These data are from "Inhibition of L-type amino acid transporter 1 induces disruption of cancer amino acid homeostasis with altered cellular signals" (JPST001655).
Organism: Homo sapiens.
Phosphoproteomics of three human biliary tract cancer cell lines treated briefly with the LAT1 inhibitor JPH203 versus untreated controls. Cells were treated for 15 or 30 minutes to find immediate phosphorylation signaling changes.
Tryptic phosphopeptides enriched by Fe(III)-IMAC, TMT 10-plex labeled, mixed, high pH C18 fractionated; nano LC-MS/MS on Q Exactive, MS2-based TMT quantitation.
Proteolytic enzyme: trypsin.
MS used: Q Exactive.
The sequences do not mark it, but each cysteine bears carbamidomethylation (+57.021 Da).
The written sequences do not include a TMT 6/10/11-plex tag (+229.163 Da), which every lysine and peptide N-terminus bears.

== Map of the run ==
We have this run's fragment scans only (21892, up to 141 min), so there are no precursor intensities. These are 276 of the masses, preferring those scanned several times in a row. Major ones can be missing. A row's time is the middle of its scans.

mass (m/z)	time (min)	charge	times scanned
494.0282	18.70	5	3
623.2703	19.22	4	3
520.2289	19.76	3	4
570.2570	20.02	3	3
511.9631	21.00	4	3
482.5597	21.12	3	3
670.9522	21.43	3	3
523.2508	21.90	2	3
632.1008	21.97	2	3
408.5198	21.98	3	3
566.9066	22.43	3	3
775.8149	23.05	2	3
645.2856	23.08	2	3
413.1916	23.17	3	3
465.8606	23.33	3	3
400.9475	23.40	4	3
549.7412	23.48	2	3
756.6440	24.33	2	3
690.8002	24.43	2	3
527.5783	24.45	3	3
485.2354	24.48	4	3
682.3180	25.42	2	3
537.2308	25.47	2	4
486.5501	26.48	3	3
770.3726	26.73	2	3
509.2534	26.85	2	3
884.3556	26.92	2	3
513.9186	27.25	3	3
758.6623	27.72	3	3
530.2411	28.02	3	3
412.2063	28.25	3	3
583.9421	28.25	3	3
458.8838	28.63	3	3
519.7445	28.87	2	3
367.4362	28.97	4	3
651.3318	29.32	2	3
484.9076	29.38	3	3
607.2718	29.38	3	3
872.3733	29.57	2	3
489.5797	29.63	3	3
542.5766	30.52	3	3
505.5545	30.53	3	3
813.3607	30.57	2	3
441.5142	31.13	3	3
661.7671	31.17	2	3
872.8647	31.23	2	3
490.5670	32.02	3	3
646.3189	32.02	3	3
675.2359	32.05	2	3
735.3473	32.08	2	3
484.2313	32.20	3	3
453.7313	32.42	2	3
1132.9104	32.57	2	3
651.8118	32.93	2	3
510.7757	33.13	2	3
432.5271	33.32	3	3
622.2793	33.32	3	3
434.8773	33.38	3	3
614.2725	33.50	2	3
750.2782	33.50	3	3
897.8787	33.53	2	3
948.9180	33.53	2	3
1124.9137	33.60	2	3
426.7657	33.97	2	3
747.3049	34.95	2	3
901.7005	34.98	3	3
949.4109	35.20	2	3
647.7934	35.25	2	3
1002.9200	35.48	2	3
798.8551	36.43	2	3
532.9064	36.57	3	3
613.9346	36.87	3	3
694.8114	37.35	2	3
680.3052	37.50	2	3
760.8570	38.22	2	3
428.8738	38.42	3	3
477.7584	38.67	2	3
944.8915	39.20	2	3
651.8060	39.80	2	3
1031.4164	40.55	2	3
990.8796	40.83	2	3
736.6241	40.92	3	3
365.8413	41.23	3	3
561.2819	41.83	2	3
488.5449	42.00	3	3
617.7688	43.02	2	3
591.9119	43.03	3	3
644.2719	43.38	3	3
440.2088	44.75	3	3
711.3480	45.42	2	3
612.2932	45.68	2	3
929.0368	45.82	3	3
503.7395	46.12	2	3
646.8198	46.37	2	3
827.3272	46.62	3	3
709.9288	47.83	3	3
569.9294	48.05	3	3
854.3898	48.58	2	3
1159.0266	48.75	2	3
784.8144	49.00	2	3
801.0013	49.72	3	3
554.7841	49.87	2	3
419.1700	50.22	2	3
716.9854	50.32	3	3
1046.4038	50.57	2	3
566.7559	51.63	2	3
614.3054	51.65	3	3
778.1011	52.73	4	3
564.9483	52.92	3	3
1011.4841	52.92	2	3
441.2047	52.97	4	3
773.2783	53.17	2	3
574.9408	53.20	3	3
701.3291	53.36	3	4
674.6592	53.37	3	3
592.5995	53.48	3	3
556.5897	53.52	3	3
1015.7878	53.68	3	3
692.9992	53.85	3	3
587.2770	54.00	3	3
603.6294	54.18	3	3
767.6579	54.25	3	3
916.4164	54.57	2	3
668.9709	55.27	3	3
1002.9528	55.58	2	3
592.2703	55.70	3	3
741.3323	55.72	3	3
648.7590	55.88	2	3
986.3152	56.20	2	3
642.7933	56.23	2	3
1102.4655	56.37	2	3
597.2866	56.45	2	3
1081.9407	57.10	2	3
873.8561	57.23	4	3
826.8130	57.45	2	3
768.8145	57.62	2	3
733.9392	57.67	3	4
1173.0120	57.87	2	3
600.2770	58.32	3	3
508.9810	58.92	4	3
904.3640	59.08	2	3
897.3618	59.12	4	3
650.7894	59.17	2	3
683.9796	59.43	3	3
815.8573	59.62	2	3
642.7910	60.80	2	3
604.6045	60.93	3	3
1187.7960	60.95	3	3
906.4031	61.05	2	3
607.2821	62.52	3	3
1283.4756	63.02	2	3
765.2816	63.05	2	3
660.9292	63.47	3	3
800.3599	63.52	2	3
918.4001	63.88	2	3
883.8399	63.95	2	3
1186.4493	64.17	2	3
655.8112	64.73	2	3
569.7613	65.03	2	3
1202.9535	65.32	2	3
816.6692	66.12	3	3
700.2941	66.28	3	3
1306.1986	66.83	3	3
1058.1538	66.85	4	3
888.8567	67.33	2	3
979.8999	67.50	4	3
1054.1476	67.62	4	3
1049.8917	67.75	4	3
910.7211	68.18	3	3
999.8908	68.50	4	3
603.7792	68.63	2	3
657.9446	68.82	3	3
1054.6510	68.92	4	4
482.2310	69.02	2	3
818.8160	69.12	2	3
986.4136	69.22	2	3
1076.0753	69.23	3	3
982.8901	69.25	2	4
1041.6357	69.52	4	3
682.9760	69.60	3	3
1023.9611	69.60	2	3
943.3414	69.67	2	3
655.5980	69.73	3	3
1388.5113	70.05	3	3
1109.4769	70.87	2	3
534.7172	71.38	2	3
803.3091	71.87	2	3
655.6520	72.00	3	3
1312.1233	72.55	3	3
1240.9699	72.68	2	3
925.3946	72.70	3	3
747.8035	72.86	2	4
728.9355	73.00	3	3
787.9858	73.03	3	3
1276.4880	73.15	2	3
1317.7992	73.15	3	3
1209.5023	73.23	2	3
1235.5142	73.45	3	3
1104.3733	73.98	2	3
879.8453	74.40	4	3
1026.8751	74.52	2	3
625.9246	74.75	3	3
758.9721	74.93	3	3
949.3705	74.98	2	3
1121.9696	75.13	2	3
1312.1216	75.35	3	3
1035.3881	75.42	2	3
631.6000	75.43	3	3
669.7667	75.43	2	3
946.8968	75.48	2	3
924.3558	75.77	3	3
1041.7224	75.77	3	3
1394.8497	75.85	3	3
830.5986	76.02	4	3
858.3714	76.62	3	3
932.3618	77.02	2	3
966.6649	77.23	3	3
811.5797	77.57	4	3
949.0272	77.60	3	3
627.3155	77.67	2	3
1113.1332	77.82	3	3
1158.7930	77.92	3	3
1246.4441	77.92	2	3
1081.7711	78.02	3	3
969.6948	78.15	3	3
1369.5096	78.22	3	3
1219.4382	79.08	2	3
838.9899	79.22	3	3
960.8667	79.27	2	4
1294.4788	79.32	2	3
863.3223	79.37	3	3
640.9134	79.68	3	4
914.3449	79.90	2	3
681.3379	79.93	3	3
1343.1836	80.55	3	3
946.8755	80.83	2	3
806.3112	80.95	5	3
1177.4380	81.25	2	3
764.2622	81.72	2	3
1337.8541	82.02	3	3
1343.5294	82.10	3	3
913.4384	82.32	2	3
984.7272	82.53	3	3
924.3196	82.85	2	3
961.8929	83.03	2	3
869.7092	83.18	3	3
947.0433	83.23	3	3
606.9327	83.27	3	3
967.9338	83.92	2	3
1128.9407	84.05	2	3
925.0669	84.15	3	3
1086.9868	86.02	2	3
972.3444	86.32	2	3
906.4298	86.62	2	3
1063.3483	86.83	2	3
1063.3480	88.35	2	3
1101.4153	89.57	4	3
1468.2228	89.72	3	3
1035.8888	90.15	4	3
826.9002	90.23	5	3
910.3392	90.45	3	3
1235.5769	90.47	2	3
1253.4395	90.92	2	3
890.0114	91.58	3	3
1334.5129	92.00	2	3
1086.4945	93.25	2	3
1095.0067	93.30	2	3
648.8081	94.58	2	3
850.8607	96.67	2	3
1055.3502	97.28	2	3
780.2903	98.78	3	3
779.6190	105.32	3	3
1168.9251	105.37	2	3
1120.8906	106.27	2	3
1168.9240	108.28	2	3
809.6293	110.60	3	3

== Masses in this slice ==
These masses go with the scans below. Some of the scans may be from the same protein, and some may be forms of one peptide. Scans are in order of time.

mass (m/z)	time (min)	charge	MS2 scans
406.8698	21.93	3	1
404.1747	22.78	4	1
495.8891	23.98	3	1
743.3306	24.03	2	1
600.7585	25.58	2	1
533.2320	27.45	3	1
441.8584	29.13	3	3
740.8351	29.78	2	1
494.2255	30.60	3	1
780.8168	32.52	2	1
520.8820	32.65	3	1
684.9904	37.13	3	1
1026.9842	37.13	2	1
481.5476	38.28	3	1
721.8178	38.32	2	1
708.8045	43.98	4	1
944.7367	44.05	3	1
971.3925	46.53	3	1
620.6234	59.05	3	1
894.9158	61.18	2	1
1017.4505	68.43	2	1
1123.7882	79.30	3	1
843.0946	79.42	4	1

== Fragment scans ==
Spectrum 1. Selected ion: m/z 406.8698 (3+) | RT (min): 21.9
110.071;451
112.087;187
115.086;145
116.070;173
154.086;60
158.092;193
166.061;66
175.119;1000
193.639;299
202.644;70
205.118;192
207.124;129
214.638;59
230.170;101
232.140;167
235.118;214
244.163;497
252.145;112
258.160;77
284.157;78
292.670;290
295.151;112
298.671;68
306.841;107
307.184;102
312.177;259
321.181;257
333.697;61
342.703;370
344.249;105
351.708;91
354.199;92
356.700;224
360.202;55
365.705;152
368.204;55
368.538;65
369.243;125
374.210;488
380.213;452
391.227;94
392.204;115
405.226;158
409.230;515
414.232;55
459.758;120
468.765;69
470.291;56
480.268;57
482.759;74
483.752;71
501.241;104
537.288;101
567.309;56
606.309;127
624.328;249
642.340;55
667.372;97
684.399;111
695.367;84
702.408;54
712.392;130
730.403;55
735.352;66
Shortlist:
1) RES(ph)GAPHR [0.99]
Assigned peaks: [(175.119, "y(1)"), (312.177, "y(2)"), (409.230, "y(3)"), (205.118, "y(3)²⁺"), (480.268, "y(4)"), (537.288, "y(5)"), (193.639, "b(1)²⁺"), (258.160, "b(2)²⁺"), (158.092, "y(1)-NH3"), (295.151, "y(2)-NH3"), (392.204, "y(3)-NH3"), (606.309, "y(6)-H3PO4"), (735.352, "y(7)-H3PO4"), (292.670, "b(3)-H3PO4²⁺"), (321.181, "b(4)-H3PO4²⁺"), (712.392, "b(5)-H3PO4"), (356.700, "b(5)-H3PO4²⁺"), (405.226, "b(6)-H3PO4²⁺"), (374.210, "prec-H3PO4³⁺"), (207.124, "int(PH-CO)"), (235.118, "int(PH)"), (110.071, "imm H"), (112.087, "imm R-NH3"), (230.170, "intact tag")]

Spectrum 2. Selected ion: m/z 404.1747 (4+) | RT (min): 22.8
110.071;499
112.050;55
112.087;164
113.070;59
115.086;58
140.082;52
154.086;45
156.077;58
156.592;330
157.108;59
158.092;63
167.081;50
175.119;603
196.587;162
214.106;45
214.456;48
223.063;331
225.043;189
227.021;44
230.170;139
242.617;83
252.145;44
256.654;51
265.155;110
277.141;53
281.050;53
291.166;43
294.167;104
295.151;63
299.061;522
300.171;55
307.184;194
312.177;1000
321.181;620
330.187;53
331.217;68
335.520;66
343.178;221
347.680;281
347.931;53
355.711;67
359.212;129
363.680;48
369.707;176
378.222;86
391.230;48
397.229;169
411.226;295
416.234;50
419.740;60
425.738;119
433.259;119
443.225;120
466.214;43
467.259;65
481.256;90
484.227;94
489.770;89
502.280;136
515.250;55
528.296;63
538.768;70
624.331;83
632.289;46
Shortlist:
1) EGS(ph)RPM(ox)M(ox)GDHR [0.99]
Assigned peaks: [(175.119, "y(1)"), (312.177, "y(2)"), (156.592, "y(2)²⁺"), (214.106, "y(3)²⁺"), (484.227, "y(4)"), (242.617, "y(4)²⁺"), (359.212, "b(1)"), (416.234, "b(2)"), (157.108, "y(1)-H2O"), (158.092, "y(1)-NH3"), (294.167, "y(2)-H2O"), (295.151, "y(2)-NH3"), (466.214, "y(4)-H2O"), (321.181, "b(4)-H3PO4²⁺"), (369.707, "b(5)-H3PO4²⁺"), (443.225, "b(6)-H3PO4²⁺"), (331.217, "a(1)"), (110.071, "imm H"), (112.087, "imm R-NH3"), (230.170, "intact tag")]

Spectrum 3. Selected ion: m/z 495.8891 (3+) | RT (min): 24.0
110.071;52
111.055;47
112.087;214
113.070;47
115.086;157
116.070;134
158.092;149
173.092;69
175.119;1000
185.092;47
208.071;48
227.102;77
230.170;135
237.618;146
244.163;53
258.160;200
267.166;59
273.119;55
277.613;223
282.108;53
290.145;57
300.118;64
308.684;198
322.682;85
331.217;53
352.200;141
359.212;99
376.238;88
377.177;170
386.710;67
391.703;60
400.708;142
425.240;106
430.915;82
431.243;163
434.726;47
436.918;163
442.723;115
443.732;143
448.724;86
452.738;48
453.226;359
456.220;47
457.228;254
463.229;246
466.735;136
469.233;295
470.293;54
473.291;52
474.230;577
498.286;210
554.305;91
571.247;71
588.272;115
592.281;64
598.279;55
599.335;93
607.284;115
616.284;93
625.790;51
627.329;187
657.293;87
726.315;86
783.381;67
Shortlist:
1) ERESS(ph)NPSDR [0.90]
2) ERES(ph)SNPSDR [0.10]
Too few site-determining ions to place the modification firmly.
Assigned peaks (top candidate): [(175.119, "y(1)"), (290.145, "y(2)"), (377.177, "y(3)"), (474.230, "y(4)"), (237.618, "y(4)²⁺"), (588.272, "y(5)"), (359.212, "b(1)"), (258.160, "b(2)²⁺"), (322.682, "b(3)²⁺"), (158.092, "y(1)-NH3"), (273.119, "y(2)-NH3"), (456.220, "y(4)-H2O"), (571.247, "y(5)-NH3"), (657.293, "y(6)-H3PO4"), (498.286, "b(2)-NH3"), (627.329, "b(3)-NH3"), (400.708, "b(5)-H3PO4²⁺"), (607.284, "b(9)-H3PO4²⁺"), (331.217, "a(1)"), (463.229, "prec-H3PO4³⁺"), (185.092, "int(PS)"), (282.108, "int(PSD-H2O)"), (300.118, "int(PSD)"), (112.087, "imm R-NH3"), (230.170, "intact tag")]

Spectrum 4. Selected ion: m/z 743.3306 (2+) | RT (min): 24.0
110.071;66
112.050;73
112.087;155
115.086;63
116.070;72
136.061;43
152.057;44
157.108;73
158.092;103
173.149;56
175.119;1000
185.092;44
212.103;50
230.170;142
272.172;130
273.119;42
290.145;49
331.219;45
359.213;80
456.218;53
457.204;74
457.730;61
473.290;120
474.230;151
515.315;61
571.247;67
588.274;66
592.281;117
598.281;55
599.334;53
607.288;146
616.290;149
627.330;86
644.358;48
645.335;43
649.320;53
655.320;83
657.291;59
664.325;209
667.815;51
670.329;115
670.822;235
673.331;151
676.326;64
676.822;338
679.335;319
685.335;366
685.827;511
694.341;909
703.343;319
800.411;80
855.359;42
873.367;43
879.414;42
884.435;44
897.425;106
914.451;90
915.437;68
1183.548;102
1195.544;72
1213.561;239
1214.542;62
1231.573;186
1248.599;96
Same neutral mass as scan 3, at another charge and at about the same time. The peaks in common include that scan's b(1), y(1), y(2), y(4) and y(5).
Shortlist:
1) ERESS(ph)NPSDR [0.95]
2) ERES(ph)SNPSDR [0.05]
Too few site-determining ions to place the modification firmly.
Assigned peaks (top candidate): [(175.119, "y(1)"), (290.145, "y(2)"), (474.230, "y(4)"), (588.274, "y(5)"), (359.213, "b(1)"), (515.315, "b(2)"), (644.358, "b(3)"), (157.108, "y(1)-H2O"), (158.092, "y(1)-NH3"), (273.119, "y(2)-NH3"), (456.218, "y(4)-H2O"), (457.204, "y(4)-NH3"), (571.247, "y(5)-NH3"), (657.291, "y(6)-H3PO4"), (873.367, "y(8)-H3PO4"), (627.330, "b(3)-NH3"), (800.411, "b(5)-H3PO4"), (914.451, "b(6)-H3PO4"), (457.730, "b(6)-H3PO4²⁺"), (1213.561, "b(9)-H3PO4"), (607.288, "b(9)-H3PO4²⁺"), (331.219, "a(1)"), (694.341, "prec-H3PO4²⁺"), (185.092, "int(PS)"), (212.103, "int(NP)"), (112.087, "imm R-NH3"), (230.170, "intact tag")]

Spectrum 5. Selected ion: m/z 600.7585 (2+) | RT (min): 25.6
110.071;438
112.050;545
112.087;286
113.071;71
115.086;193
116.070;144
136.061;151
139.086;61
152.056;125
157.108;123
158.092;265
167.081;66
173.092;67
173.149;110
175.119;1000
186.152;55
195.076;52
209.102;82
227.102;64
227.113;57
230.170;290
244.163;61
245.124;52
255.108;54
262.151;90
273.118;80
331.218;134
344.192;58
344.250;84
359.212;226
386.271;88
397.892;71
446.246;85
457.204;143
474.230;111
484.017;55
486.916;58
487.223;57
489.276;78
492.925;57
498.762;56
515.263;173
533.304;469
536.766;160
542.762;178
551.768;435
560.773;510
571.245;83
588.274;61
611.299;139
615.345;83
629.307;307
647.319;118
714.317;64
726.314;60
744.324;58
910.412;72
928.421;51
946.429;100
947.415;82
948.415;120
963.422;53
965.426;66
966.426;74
Against scan 3, this peptide measures about 285.14 Da lighter. Recurring here: that scan's b(1), y(1), y(4) and y(5).
Shortlist:
1) ESS(ph)NPSDR [0.95]
Assigned peaks: [(175.119, "y(1)"), (474.230, "y(4)"), (588.274, "y(5)"), (359.212, "b(1)"), (446.246, "b(2)"), (157.108, "y(1)-H2O"), (158.092, "y(1)-NH3"), (273.118, "y(2)-NH3"), (457.204, "y(4)-NH3"), (571.245, "y(5)-NH3"), (744.324, "y(7)-H3PO4"), (515.263, "b(3)-H3PO4"), (629.307, "b(4)-H3PO4"), (928.421, "b(7)-H3PO4"), (331.218, "a(1)"), (551.768, "prec-H3PO4²⁺"), (112.087, "imm R-NH3"), (230.170, "intact tag")]

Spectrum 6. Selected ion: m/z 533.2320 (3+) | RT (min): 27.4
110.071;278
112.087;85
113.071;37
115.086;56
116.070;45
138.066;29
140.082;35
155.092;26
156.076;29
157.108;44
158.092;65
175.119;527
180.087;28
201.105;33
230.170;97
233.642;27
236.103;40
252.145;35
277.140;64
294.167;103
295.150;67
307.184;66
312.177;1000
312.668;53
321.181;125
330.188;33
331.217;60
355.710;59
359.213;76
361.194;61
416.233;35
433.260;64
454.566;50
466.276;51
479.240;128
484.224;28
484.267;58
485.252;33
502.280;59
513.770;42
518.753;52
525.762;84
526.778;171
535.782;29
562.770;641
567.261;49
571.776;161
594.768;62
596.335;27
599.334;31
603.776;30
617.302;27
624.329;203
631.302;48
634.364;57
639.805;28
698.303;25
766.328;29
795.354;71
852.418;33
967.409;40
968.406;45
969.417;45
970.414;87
Relative to scan 2, the neutral mass is about 16.00 Da lighter. Recurring here: that scan's b(1), b(2), y(1), y(2) and y(4).
Shortlist:
1) EGS(ph)RPM(ox)MGDHR [0.50]
2) EGS(ph)RPMM(ox)GDHR [0.45]
Too few site-determining ions to place the modification firmly.
Assigned peaks (top candidate): [(175.119, "y(1)"), (312.177, "y(2)"), (484.224, "y(4)"), (359.213, "b(1)"), (416.233, "b(2)"), (157.108, "y(1)-H2O"), (158.092, "y(1)-NH3"), (294.167, "y(2)-H2O"), (295.150, "y(2)-NH3"), (698.303, "y(6)-CH4SO"), (795.354, "y(7)-CH4SO"), (485.252, "b(3)-H3PO4"), (321.181, "b(4)-H3PO4²⁺"), (594.768, "b(9)-H3PO4²⁺"), (331.217, "a(1)"), (110.071, "imm H"), (112.087, "imm R-NH3"), (230.170, "intact tag")]

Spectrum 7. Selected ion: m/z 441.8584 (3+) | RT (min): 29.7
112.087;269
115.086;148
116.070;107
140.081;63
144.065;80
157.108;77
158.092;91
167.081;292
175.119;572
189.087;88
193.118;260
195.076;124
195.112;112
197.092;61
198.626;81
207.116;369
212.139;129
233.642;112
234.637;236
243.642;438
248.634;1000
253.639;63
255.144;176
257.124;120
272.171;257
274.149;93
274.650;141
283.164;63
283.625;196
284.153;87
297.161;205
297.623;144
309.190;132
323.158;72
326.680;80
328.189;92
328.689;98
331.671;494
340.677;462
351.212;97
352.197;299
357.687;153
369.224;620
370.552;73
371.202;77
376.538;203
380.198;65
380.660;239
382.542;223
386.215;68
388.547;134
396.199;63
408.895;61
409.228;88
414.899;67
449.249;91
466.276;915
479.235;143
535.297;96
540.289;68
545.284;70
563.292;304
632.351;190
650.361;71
Shortlist: no confident match

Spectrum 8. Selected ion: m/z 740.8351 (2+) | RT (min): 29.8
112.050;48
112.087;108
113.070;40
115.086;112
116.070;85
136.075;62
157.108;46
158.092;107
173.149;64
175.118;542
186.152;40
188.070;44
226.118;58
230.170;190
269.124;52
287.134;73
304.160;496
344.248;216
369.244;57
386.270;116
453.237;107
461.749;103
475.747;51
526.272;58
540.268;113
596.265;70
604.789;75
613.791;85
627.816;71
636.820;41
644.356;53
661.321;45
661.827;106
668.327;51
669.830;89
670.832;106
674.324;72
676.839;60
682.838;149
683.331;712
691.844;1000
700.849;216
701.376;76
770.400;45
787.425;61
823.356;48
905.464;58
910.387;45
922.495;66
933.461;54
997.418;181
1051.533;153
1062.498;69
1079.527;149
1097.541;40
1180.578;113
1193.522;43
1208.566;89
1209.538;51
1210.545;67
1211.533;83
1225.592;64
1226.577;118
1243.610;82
Shortlist:
1) RSSTGS(ph)YEER [0.95]
Assigned peaks: [(175.118, "y(1)"), (304.160, "y(2)"), (596.265, "y(4)"), (386.270, "b(1)"), (157.108, "y(1)-H2O"), (158.092, "y(1)-NH3"), (287.134, "y(2)-NH3"), (823.356, "y(7)-H3PO4"), (910.387, "y(8)-H3PO4"), (997.418, "y(9)-H3PO4"), (644.356, "b(4)-NH3"), (701.376, "b(5)-NH3"), (787.425, "b(6)-H3PO4"), (475.747, "b(7)-H3PO4²⁺"), (1079.527, "b(8)-H3PO4"), (540.268, "b(8)-H3PO4²⁺"), (1208.566, "b(9)-H3PO4"), (604.789, "b(9)-H3PO4²⁺"), (691.844, "prec-H3PO4²⁺"), (112.087, "imm R-NH3"), (136.075, "imm Y"), (230.170, "intact tag")]

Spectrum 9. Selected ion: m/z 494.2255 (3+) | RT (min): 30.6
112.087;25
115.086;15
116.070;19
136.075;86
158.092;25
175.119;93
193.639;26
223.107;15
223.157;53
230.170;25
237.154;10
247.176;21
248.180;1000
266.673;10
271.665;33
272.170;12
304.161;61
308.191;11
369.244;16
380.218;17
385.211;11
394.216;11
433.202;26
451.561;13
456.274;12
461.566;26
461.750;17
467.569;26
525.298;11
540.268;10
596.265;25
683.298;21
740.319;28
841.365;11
The same neutral mass as scan 8, at another charge. A modification may sit on another residue here, which would move the fragments between the two sites. Shared peaks include scan 8's y(1), y(2) and y(4).
Shortlist:
1) RSS(ph)TGSYEER [0.90]
2) RS(ph)STGSYEER [0.05]
Too few site-determining ions to place the modification firmly.
Assigned peaks (top candidate): [(175.119, "y(1)"), (304.161, "y(2)"), (433.202, "y(3)"), (596.265, "y(4)"), (683.298, "y(5)"), (740.319, "y(6)"), (841.365, "y(7)"), (193.639, "b(1)²⁺"), (237.154, "b(2)²⁺"), (158.092, "y(1)-NH3"), (456.274, "b(2)-NH3"), (271.665, "b(3)-H3PO4²⁺"), (394.216, "b(6)-H3PO4²⁺"), (540.268, "b(8)-H3PO4²⁺"), (461.566, "prec-H3PO4³⁺"), (112.087, "imm R-NH3"), (136.075, "imm Y"), (230.170, "intact tag")]

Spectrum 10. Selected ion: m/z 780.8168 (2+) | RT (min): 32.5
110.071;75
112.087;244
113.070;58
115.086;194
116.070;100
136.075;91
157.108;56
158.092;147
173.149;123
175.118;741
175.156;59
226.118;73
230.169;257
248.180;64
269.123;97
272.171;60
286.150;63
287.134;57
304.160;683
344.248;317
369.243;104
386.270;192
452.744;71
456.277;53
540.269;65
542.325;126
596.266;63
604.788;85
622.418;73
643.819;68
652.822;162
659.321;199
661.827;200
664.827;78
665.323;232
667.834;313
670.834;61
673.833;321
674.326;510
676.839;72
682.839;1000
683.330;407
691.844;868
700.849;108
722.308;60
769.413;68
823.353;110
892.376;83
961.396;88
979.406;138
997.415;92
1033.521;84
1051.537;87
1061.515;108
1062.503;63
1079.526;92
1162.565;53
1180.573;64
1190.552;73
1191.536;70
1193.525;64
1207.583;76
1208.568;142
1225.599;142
Relative to scan 8, this peptide measures about 79.96 Da heavier. Shared peaks include scan 8's b(1), y(1), y(2) and y(4).
Shortlist:
1) RSS(ph)TGS(ph)YEER [0.80]
2) RS(ph)STGS(ph)YEER [0.10]
3) RSS(ph)T(ph)GSYEER [0.05]
Too few site-determining ions to place the modification firmly.
Assigned peaks (top candidate): [(175.118, "y(1)"), (304.160, "y(2)"), (596.266, "y(4)"), (386.270, "b(1)"), (157.108, "y(1)-H2O"), (158.092, "y(1)-NH3"), (286.150, "y(2)-H2O"), (287.134, "y(2)-NH3"), (722.308, "y(6)-H3PO4"), (823.353, "y(7)-H3PO4"), (456.277, "b(2)-NH3"), (542.325, "b(3)-H3PO4"), (112.087, "imm R-NH3"), (136.075, "imm Y"), (230.169, "intact tag")]

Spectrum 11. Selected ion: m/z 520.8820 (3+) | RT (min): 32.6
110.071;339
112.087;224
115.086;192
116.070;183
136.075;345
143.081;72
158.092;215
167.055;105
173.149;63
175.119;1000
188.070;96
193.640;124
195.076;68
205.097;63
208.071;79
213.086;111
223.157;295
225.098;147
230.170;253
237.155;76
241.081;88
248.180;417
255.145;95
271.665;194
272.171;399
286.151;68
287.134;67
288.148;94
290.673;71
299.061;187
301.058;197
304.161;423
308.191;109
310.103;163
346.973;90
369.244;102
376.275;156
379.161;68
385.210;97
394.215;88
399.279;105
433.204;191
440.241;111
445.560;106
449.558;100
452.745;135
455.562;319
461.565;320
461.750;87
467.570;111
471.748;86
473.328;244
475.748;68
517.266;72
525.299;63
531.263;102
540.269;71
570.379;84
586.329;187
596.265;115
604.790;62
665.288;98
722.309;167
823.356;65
Relative to scan 8, this peptide measures about 79.97 Da heavier. The peaks in common include that scan's y(1), y(2) and y(4).
Shortlist:
1) RSS(ph)TGS(ph)YEER [0.85]
2) RS(ph)STGS(ph)YEER [0.10]
Too few site-determining ions to place the modification firmly.
Assigned peaks (top candidate): [(175.119, "y(1)"), (304.161, "y(2)"), (433.204, "y(3)"), (596.265, "y(4)"), (193.640, "b(1)²⁺"), (237.155, "b(2)²⁺"), (158.092, "y(1)-NH3"), (286.151, "y(2)-H2O"), (287.134, "y(2)-NH3"), (665.288, "y(5)-H3PO4"), (722.309, "y(6)-H3PO4"), (823.356, "y(7)-H3PO4"), (271.665, "b(3)-H3PO4²⁺"), (112.087, "imm R-NH3"), (136.075, "imm Y"), (230.170, "intact tag")]

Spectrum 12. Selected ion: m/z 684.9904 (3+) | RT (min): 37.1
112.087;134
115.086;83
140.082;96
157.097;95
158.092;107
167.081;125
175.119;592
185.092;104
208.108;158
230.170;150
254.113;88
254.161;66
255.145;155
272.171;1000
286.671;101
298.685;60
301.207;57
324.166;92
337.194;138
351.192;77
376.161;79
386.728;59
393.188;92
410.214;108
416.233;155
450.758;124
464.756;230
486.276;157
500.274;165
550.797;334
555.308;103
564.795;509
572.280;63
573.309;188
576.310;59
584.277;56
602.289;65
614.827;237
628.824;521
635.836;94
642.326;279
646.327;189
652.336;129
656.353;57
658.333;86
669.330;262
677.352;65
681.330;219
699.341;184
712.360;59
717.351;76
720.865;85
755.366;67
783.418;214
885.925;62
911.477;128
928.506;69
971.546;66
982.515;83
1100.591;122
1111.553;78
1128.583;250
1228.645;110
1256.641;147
Shortlist:
1) ADREVQAEQPSSSS(ph)PR [0.85]
2) ADREVQAEQPSS(ph)SSPR [0.10]
Too few site-determining ions to place the modification firmly.
Assigned peaks (top candidate): [(175.119, "y(1)"), (272.171, "y(2)"), (301.207, "b(1)"), (416.233, "b(2)"), (286.671, "b(3)²⁺"), (351.192, "b(4)²⁺"), (928.506, "b(6)"), (464.756, "b(6)²⁺"), (500.274, "b(7)²⁺"), (1128.583, "b(8)"), (564.795, "b(8)²⁺"), (1256.641, "b(9)"), (628.824, "b(9)²⁺"), (677.352, "b(10)²⁺"), (720.865, "b(11)²⁺"), (158.092, "y(1)-NH3"), (254.161, "y(2)-H2O"), (255.145, "y(2)-NH3"), (602.289, "y(6)-H3PO4"), (699.341, "y(7)-H3PO4"), (555.308, "b(3)-NH3"), (783.418, "b(5)-NH3"), (911.477, "b(6)-NH3"), (982.515, "b(7)-NH3"), (1111.553, "b(8)-NH3"), (712.360, "b(11)-NH3²⁺"), (1100.591, "a(8)"), (1228.645, "a(9)"), (652.336, "prec-H3PO4³⁺"), (157.097, "int(PS-CO)"), (167.081, "int(PS-H2O)"), (185.092, "int(PS)"), (112.087, "imm R-NH3"), (230.170, "intact tag")]

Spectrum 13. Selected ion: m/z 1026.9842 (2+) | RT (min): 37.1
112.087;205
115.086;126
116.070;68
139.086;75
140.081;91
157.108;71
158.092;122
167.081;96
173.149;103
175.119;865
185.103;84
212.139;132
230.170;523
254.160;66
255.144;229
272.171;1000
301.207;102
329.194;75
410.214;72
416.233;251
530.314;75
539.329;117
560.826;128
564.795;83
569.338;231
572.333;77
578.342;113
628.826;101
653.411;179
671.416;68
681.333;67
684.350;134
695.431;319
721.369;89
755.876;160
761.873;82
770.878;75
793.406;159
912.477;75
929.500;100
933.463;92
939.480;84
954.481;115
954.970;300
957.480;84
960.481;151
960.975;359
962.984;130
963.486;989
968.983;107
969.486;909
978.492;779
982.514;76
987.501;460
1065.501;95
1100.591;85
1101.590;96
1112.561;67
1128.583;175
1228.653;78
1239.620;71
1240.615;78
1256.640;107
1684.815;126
The same neutral mass as scan 12, in a different charge state and at about the same time. The peaks in common include scan 12's b(1), b(2), b(8), b(8)²⁺, b(9), b(9)²⁺, y(1) and y(2).
Shortlist:
1) ADREVQAEQPSSSS(ph)PR [0.70]
2) ADREVQAEQPSS(ph)SSPR [0.05]
3) ADREVQAEQPS(ph)SSSPR [0.05]
Too few site-determining ions to place the modification firmly.
Assigned peaks (top candidate): [(175.119, "y(1)"), (272.171, "y(2)"), (301.207, "b(1)"), (416.233, "b(2)"), (572.333, "b(3)"), (1128.583, "b(8)"), (564.795, "b(8)²⁺"), (1256.640, "b(9)"), (628.826, "b(9)²⁺"), (157.108, "y(1)-H2O"), (158.092, "y(1)-NH3"), (254.160, "y(2)-H2O"), (255.144, "y(2)-NH3"), (684.350, "b(4)-NH3"), (982.514, "b(7)-NH3"), (1239.620, "b(9)-NH3"), (755.876, "b(12)-NH3²⁺"), (1100.591, "a(8)"), (1228.653, "a(9)"), (112.087, "imm R-NH3"), (230.170, "intact tag"), (1101.590, "a(8) M+1"), (1240.615, "b(9)-NH3 M+1")]

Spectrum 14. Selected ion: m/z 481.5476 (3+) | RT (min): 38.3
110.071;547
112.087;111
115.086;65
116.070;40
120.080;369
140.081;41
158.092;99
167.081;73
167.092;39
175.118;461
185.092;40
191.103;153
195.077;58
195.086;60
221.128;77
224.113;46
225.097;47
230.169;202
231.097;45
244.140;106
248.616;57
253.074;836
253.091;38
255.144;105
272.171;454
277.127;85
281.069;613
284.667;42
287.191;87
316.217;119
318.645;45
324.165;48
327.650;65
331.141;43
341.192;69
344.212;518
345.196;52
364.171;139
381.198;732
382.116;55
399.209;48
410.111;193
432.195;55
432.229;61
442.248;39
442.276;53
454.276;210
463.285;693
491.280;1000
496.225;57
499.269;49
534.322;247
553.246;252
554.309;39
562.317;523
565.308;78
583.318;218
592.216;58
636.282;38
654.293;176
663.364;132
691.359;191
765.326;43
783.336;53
Shortlist:
1) GGFAETGDHS(ph)R [0.99]
Assigned peaks: [(175.118, "y(1)"), (287.191, "b(1)"), (344.212, "b(2)"), (491.280, "b(3)"), (562.317, "b(4)"), (691.359, "b(5)"), (158.092, "y(1)-NH3"), (244.140, "y(2)-H3PO4"), (381.198, "y(3)-H3PO4"), (191.103, "y(3)-H3PO4²⁺"), (496.225, "y(4)-H3PO4"), (248.616, "y(4)-H3PO4²⁺"), (553.246, "y(5)-H3PO4"), (277.127, "y(5)-H3PO4²⁺"), (654.293, "y(6)-H3PO4"), (327.650, "y(6)-H3PO4²⁺"), (783.336, "y(7)-H3PO4"), (316.217, "a(2)"), (463.285, "a(3)"), (534.322, "a(4)"), (663.364, "a(5)"), (225.097, "int(DH-CO)"), (231.097, "int(ET)"), (253.091, "int(DH)"), (110.071, "imm H"), (112.087, "imm R-NH3"), (120.080, "imm F"), (230.169, "intact tag")]

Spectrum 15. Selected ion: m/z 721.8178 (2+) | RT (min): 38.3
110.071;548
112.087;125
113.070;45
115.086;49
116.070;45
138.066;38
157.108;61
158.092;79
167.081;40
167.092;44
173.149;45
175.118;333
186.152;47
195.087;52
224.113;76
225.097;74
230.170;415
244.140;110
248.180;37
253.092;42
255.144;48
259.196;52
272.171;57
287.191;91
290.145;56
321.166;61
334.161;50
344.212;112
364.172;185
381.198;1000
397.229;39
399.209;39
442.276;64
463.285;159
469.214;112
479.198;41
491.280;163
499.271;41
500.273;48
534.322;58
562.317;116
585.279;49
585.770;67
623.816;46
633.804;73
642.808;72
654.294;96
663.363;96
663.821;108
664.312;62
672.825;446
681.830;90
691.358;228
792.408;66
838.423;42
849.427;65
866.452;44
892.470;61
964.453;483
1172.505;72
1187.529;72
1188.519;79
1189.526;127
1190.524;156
The same neutral mass as scan 14, at another charge and at about the same time. The peaks in common include that scan's b(1), b(2), b(3), b(4), b(5) and y(1).
Shortlist:
1) GGFAETGDHS(ph)R [0.99]
Assigned peaks: [(175.118, "y(1)"), (287.191, "b(1)"), (344.212, "b(2)"), (491.280, "b(3)"), (562.317, "b(4)"), (691.358, "b(5)"), (792.408, "b(6)"), (849.427, "b(7)"), (964.453, "b(8)"), (157.108, "y(1)-H2O"), (158.092, "y(1)-NH3"), (244.140, "y(2)-H3PO4"), (381.198, "y(3)-H3PO4"), (654.294, "y(6)-H3PO4"), (585.770, "b(10)-H3PO4²⁺"), (259.196, "a(1)"), (463.285, "a(3)"), (534.322, "a(4)"), (663.363, "a(5)"), (672.825, "prec-H3PO4²⁺"), (225.097, "int(DH-CO)"), (253.092, "int(DH)"), (110.071, "imm H"), (112.087, "imm R-NH3"), (230.170, "intact tag")]

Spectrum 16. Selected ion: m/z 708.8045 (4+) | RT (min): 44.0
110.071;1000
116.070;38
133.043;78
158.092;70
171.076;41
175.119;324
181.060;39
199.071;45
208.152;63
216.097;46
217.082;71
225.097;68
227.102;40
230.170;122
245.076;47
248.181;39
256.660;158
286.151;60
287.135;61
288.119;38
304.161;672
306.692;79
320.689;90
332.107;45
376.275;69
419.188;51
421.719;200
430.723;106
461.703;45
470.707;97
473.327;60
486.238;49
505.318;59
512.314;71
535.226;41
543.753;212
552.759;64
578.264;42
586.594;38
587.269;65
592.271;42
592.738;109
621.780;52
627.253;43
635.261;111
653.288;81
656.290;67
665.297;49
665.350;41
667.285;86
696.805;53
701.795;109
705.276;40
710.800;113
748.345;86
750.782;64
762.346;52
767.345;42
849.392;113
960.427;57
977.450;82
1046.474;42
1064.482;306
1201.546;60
Shortlist:
1) RGS(ph)QSDEDSCSLHSQTLSEDER [0.98]
Assigned peaks: [(175.119, "y(1)"), (304.161, "y(2)"), (419.188, "y(3)"), (635.261, "y(5)"), (748.345, "y(6)"), (849.392, "y(7)"), (977.450, "y(8)"), (1064.482, "y(9)"), (1201.546, "y(10)"), (470.707, "b(6)²⁺"), (535.226, "b(7)²⁺"), (592.738, "b(8)²⁺"), (158.092, "y(1)-NH3"), (286.151, "y(2)-H2O"), (287.135, "y(2)-NH3"), (960.427, "y(8)-NH3"), (1046.474, "y(9)-H2O"), (512.314, "b(3)-H3PO4"), (256.660, "b(3)-H3PO4²⁺"), (320.689, "b(4)-H3PO4²⁺"), (421.719, "b(6)-H3PO4²⁺"), (461.703, "b(6)-H2O²⁺"), (486.238, "b(7)-H3PO4²⁺"), (543.753, "b(8)-H3PO4²⁺"), (587.269, "b(9)-H3PO4²⁺"), (627.253, "b(9)-H2O²⁺"), (667.285, "b(10)-H3PO4²⁺"), (710.800, "b(11)-H3PO4²⁺"), (750.782, "b(11)-H2O²⁺"), (767.345, "b(12)-H3PO4²⁺"), (199.071, "int(SE-H2O)"), (216.097, "int(QS)"), (217.082, "int(SE)"), (225.097, "int(HS)"), (245.076, "int(DE)"), (332.107, "int(SDE)"), (110.071, "imm H"), (133.043, "imm C(cam)"), (230.170, "intact tag")]

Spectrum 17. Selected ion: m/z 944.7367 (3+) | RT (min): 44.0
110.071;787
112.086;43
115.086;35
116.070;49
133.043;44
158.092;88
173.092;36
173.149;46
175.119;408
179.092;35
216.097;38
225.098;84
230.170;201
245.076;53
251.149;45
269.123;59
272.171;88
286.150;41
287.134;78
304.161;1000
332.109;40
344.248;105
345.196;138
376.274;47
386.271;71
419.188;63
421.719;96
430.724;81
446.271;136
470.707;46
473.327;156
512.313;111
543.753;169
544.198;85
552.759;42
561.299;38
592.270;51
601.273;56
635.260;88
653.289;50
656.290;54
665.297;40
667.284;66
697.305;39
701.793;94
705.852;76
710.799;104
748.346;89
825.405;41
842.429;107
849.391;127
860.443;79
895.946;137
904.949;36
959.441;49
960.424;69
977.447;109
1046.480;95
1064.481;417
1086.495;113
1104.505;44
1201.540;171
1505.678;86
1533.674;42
Same neutral mass as scan 16, at another charge and at about the same time. Recurring here: that scan's y(2), y(3), y(5), y(6), y(7), y(8), y(9) and y(10).
Shortlist:
1) RGS(ph)QSDEDSCSLHSQTLSEDER [0.50]
2) RGSQSDEDS(ph)CSLHSQTLSEDER [0.25]
3) RGSQS(ph)DEDSCSLHSQTLSEDER [0.20]
Too few site-determining ions to place the modification firmly.
Assigned peaks (top candidate): [(175.119, "y(1)"), (304.161, "y(2)"), (419.188, "y(3)"), (635.260, "y(5)"), (748.346, "y(6)"), (849.391, "y(7)"), (977.447, "y(8)"), (1064.481, "y(9)"), (1201.540, "y(10)"), (601.273, "y(10)²⁺"), (386.271, "b(1)"), (470.707, "b(6)²⁺"), (158.092, "y(1)-NH3"), (286.150, "y(2)-H2O"), (287.134, "y(2)-NH3"), (959.441, "y(8)-H2O"), (960.424, "y(8)-NH3"), (1046.480, "y(9)-H2O"), (512.313, "b(3)-H3PO4"), (842.429, "b(6)-H3PO4"), (421.719, "b(6)-H3PO4²⁺"), (1086.495, "b(8)-H3PO4"), (543.753, "b(8)-H3PO4²⁺"), (667.284, "b(10)-H3PO4²⁺"), (710.799, "b(11)-H3PO4²⁺"), (1533.674, "b(12)-H3PO4"), (216.097, "int(QS)"), (225.098, "int(HS)"), (245.076, "int(DE)"), (251.149, "int(LH)"), (332.109, "int(SDE)"), (110.071, "imm H"), (112.086, "imm R-NH3"), (133.043, "imm C(cam)"), (230.170, "intact tag")]

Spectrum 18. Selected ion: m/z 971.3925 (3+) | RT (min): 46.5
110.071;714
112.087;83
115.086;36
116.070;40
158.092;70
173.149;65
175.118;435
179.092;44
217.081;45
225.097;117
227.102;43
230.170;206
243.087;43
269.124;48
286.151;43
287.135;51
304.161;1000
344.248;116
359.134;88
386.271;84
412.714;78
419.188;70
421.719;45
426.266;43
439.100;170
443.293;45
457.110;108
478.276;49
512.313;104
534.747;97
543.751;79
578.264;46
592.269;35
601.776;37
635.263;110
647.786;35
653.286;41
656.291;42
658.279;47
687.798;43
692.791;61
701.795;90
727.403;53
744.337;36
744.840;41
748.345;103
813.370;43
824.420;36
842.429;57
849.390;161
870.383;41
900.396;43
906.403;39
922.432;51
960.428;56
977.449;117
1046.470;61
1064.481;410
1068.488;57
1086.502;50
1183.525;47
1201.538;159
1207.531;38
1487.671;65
Shortlist:
1) RGS(ph)QSDEDS(ph)CSLHSQTLSEDER [0.35]
2) RGS(ph)QSDEDSCS(ph)LHSQTLSEDER [0.25]
3) RGSQS(ph)DEDS(ph)CSLHSQTLSEDER [0.20]
4) RGSQS(ph)DEDSCS(ph)LHSQTLSEDER [0.15]
Too few site-determining ions to place the modification firmly.
Assigned peaks (top candidate): [(175.118, "y(1)"), (304.161, "y(2)"), (419.188, "y(3)"), (635.263, "y(5)"), (748.345, "y(6)"), (849.390, "y(7)"), (977.449, "y(8)"), (1064.481, "y(9)"), (1201.538, "y(10)"), (386.271, "b(1)"), (443.293, "b(2)"), (158.092, "y(1)-NH3"), (286.151, "y(2)-H2O"), (287.135, "y(2)-NH3"), (960.428, "y(8)-NH3"), (1046.470, "y(9)-H2O"), (1183.525, "y(10)-H2O"), (426.266, "b(2)-NH3"), (512.313, "b(3)-H3PO4"), (727.403, "b(5)-H3PO4"), (842.429, "b(6)-H3PO4"), (421.719, "b(6)-H3PO4²⁺"), (1086.502, "b(8)-H3PO4"), (543.751, "b(8)-H3PO4²⁺"), (217.081, "int(SE)"), (225.097, "int(HS)"), (110.071, "imm H"), (112.087, "imm R-NH3"), (230.170, "intact tag")]

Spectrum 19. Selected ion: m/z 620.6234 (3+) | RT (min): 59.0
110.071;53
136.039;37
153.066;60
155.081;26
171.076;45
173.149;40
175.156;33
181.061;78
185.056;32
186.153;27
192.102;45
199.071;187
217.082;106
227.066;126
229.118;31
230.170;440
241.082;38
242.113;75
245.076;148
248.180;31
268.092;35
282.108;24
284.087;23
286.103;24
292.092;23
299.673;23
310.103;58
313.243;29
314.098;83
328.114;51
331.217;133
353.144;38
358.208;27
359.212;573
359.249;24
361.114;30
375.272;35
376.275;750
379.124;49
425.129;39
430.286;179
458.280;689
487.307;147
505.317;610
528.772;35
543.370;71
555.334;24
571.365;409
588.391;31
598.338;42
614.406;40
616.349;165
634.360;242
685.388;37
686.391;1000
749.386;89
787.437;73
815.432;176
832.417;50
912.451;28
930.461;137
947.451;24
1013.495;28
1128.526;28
Shortlist:
1) EVLDEDT(ph)DEEK [0.99]
Assigned peaks: [(376.275, "y(1)"), (505.317, "y(2)"), (634.360, "y(3)"), (749.386, "y(4)"), (359.212, "b(1)"), (458.280, "b(2)"), (571.365, "b(3)"), (686.391, "b(4)"), (815.432, "b(5)"), (930.461, "b(6)"), (359.249, "y(1)-NH3"), (487.307, "y(2)-H2O"), (616.349, "y(3)-H2O"), (832.417, "y(5)-H3PO4"), (947.451, "y(6)-H3PO4"), (912.451, "b(6)-H2O"), (1013.495, "b(7)-H3PO4"), (1128.526, "b(8)-H3PO4"), (331.217, "a(1)"), (430.286, "a(2)"), (543.370, "a(3)"), (787.437, "a(5)"), (217.082, "int(DE-CO)"), (227.066, "int(DE-H2O)"), (229.118, "int(LD)"), (245.076, "int(DE)"), (230.170, "intact tag")]

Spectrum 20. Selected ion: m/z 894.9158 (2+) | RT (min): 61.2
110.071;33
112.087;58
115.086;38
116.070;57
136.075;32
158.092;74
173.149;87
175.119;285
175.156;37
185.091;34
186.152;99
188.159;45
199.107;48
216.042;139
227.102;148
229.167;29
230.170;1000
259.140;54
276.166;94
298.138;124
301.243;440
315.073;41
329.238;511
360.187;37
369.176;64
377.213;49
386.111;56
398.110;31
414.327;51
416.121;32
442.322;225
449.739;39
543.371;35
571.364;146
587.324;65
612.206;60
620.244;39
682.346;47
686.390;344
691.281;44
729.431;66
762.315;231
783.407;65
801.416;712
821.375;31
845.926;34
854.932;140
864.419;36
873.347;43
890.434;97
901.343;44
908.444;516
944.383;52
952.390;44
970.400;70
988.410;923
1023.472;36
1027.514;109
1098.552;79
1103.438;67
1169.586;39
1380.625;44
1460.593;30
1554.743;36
Shortlist:
1) VLEDDPEAAY(ph)TTR [0.99]
Assigned peaks: [(175.119, "y(1)"), (276.166, "y(2)"), (377.213, "y(3)"), (620.244, "y(4)"), (691.281, "y(5)"), (762.315, "y(6)"), (988.410, "y(8)"), (1103.438, "y(9)"), (1460.593, "y(12)"), (329.238, "b(1)"), (442.322, "b(2)"), (571.364, "b(3)"), (686.390, "b(4)"), (801.416, "b(5)"), (1027.514, "b(7)"), (1098.552, "b(8)"), (1169.586, "b(9)"), (158.092, "y(1)-NH3"), (259.140, "y(2)-NH3"), (360.187, "y(3)-NH3"), (873.347, "y(7)-H2O"), (970.400, "y(8)-H2O"), (783.407, "b(5)-H2O"), (301.243, "a(1)"), (414.327, "a(2)"), (543.371, "a(3)"), (845.926, "prec-H3PO4²⁺"), (199.107, "int(PE-CO)"), (227.102, "int(PE)"), (298.138, "int(PEA)"), (315.073, "int(AY(ph))"), (369.176, "int(PEAA)"), (386.111, "int(AAY(ph))"), (398.110, "int(AY(ph)T-H2O)"), (416.121, "int(AY(ph)T)"), (612.206, "int(PEAAY(ph))"), (112.087, "imm R-NH3"), (136.075, "imm Y"), (216.042, "imm Y(ph)"), (230.170, "intact tag")]

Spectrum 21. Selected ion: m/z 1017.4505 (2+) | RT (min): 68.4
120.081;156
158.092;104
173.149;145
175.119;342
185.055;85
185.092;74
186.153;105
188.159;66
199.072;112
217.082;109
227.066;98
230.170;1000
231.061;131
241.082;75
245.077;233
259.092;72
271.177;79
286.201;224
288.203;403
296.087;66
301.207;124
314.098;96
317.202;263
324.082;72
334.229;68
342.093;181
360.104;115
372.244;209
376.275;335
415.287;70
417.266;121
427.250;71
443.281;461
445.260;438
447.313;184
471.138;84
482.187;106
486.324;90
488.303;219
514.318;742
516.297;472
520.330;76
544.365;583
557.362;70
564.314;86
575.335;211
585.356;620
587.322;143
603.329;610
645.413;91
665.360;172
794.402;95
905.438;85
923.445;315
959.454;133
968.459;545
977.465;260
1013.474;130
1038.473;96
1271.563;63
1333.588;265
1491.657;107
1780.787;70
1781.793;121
Shortlist:
1) SQASPS(ph)EDEETFELR [0.99]
Assigned peaks: [(175.119, "y(1)"), (288.203, "y(2)"), (564.314, "y(4)"), (665.360, "y(5)"), (794.402, "y(6)"), (923.445, "y(7)"), (1038.473, "y(8)"), (317.202, "b(1)"), (445.260, "b(2)"), (516.297, "b(3)"), (603.329, "b(4)"), (158.092, "y(1)-NH3"), (271.177, "y(2)-NH3"), (905.438, "y(7)-H2O"), (1333.588, "y(11)-H3PO4"), (1491.657, "y(13)-H3PO4"), (427.250, "b(2)-H2O"), (1013.474, "b(8)-H3PO4"), (1271.563, "b(10)-H3PO4"), (417.266, "a(2)"), (488.303, "a(3)"), (575.335, "a(4)"), (968.459, "prec-H3PO4²⁺"), (120.081, "imm F"), (230.170, "intact tag")]

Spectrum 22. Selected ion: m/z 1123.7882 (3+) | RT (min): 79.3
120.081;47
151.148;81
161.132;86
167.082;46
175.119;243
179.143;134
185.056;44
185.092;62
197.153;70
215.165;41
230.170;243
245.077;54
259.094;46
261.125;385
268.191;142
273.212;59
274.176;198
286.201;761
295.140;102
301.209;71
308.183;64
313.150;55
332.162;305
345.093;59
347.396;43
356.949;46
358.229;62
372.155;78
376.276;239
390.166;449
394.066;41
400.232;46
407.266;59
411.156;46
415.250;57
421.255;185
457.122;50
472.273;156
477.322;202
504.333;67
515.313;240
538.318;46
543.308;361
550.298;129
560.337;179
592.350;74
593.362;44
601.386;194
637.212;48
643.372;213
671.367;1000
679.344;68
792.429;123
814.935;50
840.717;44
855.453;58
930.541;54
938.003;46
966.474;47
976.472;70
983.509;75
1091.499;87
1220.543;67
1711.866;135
Shortlist:
1) AGGGAQPSQT(ph)ATGDPSDEDEDS(ph)DLEEFVR [0.50]
2) AGGGAQPSQTATGDPS(ph)DEDEDS(ph)DLEEFVR [0.25]
3) AGGGAQPSQTAT(ph)GDPSDEDEDS(ph)DLEEFVR [0.25]
Too few site-determining ions to place the modification firmly.
Assigned peaks (top candidate): [(175.119, "y(1)"), (421.255, "y(3)"), (550.298, "y(4)"), (679.344, "y(5)"), (792.429, "y(6)"), (301.209, "b(1)"), (358.229, "b(2)"), (415.250, "b(3)"), (472.273, "b(4)"), (543.308, "b(5)"), (671.367, "b(6)"), (855.453, "b(8)"), (983.509, "b(9)"), (976.472, "y(8)-H3PO4"), (1091.499, "y(9)-H3PO4"), (1220.543, "y(10)-H3PO4"), (273.212, "a(1)"), (515.313, "a(5)"), (643.372, "a(6)"), (295.140, "int(QPS-H2O)"), (313.150, "int(QPS)"), (120.081, "imm F"), (230.170, "intact tag")]

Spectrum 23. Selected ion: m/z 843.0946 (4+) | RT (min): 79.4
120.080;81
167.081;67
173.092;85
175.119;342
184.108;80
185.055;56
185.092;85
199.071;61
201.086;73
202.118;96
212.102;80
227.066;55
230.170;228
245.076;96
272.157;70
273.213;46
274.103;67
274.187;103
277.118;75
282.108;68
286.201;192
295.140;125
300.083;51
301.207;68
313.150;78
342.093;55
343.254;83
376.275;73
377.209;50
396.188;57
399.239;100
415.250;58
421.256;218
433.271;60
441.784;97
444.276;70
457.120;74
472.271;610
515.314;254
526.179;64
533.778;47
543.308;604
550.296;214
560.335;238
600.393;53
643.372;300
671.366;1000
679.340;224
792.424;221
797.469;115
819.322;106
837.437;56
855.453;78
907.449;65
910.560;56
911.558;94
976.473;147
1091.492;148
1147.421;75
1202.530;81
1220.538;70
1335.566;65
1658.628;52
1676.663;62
Shortlist:
1) AGGGAQPSQT(ph)ATGDPSDEDEDS(ph)DLEEFVR [0.70]
2) AGGGAQPSQTATGDPS(ph)DEDEDS(ph)DLEEFVR [0.10]
3) AGGGAQPS(ph)QTATGDPSDEDEDS(ph)DLEEFVR [0.10]
4) AGGGAQPSQTAT(ph)GDPSDEDEDS(ph)DLEEFVR [0.05]
Too few site-determining ions to place the modification firmly.
Assigned peaks (top candidate): [(175.119, "y(1)"), (274.187, "y(2)"), (421.256, "y(3)"), (550.296, "y(4)"), (679.340, "y(5)"), (792.424, "y(6)"), (907.449, "y(7)"), (301.207, "b(1)"), (415.250, "b(3)"), (472.271, "b(4)"), (543.308, "b(5)"), (671.366, "b(6)"), (855.453, "b(8)"), (976.473, "y(8)-H3PO4"), (1091.492, "y(9)-H3PO4"), (1220.538, "y(10)-H3PO4"), (1335.566, "y(11)-H3PO4"), (837.437, "b(8)-H2O"), (273.213, "a(1)"), (444.276, "a(4)"), (515.314, "a(5)"), (643.372, "a(6)"), (167.081, "int(PS-H2O)"), (173.092, "int(AT)"), (185.092, "int(PS)"), (227.066, "int(DE-H2O)"), (245.076, "int(DE)"), (274.103, "int(TGD)"), (277.118, "int(EF)"), (295.140, "int(QPS-H2O)"), (313.150, "int(QPS)"), (120.080, "imm F"), (230.170, "intact tag")]

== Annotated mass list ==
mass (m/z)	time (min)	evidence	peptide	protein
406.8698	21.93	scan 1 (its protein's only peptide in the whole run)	RES(ph)GAPHR	USP6NL (rests on one peptide)
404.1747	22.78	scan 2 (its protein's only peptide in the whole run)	EGS(ph)RPM(ox)M(ox)GDHR	SAFB2 (rests on one peptide)
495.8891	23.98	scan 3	ERESS(ph)NPSDR (site uncertain)	RBMX2
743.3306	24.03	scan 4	ERESS(ph)NPSDR (site uncertain)	RBMX2
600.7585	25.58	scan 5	ESS(ph)NPSDR	RBMX2
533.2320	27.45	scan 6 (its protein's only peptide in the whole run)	EGS(ph)RPM(ox)MGDHR (site uncertain)	SAFB2 (rests on one peptide)
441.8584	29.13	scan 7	unknown	-
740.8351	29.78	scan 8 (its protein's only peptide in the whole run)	RSSTGS(ph)YEER	FEZ2 (rests on one peptide)
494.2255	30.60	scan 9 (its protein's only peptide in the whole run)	RSS(ph)TGSYEER (site uncertain)	FEZ2 (rests on one peptide)
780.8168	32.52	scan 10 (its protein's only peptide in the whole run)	RSS(ph)TGS(ph)YEER (site uncertain)	FEZ2 (rests on one peptide)
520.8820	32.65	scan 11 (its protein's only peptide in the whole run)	RSS(ph)TGS(ph)YEER (site uncertain)	FEZ2 (rests on one peptide)
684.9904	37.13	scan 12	ADREVQAEQPSSSS(ph)PR (site uncertain)	RBMX2
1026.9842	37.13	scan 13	ADREVQAEQPSSSS(ph)PR (site uncertain)	RBMX2
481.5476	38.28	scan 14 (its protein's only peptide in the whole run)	GGFAETGDHS(ph)R	GPATCH2 (rests on one peptide)
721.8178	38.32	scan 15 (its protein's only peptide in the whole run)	GGFAETGDHS(ph)R	GPATCH2 (rests on one peptide)
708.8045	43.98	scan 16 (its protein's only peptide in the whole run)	RGS(ph)QSDEDSCSLHSQTLSEDER	HPS5 (rests on one peptide)
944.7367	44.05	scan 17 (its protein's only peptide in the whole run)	RGS(ph)QSDEDSCSLHSQTLSEDER (site uncertain)	HPS5 (rests on one peptide)
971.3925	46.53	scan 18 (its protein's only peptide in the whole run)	RGS(ph)QSDEDS(ph)CSLHSQTLSEDER (site uncertain)	HPS5 (rests on one peptide)
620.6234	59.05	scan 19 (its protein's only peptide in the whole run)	EVLDEDT(ph)DEEK	RABGAP1 (rests on one peptide)
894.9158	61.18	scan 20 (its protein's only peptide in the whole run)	VLEDDPEAAY(ph)TTR	EPHA3 (or a close relative) (rests on one peptide)
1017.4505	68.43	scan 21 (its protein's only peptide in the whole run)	SQASPS(ph)EDEETFELR	TNFAIP1 (rests on one peptide)
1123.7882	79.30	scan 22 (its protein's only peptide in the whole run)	AGGGAQPSQT(ph)ATGDPSDEDEDS(ph)DLEEFVR (site uncertain)	UVSSA (rests on one peptide)
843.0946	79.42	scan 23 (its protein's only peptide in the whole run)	AGGGAQPSQT(ph)ATGDPSDEDEDS(ph)DLEEFVR (site uncertain)	UVSSA (rests on one peptide)

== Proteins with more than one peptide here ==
- Scans 3, 4, 5, 12 and 13: 3 peptides of RNA-binding motif protein, X-linked 2 (RBMX2, Q9Y388). These scans cover residues 175-190 and 310-319 of its 322 residues.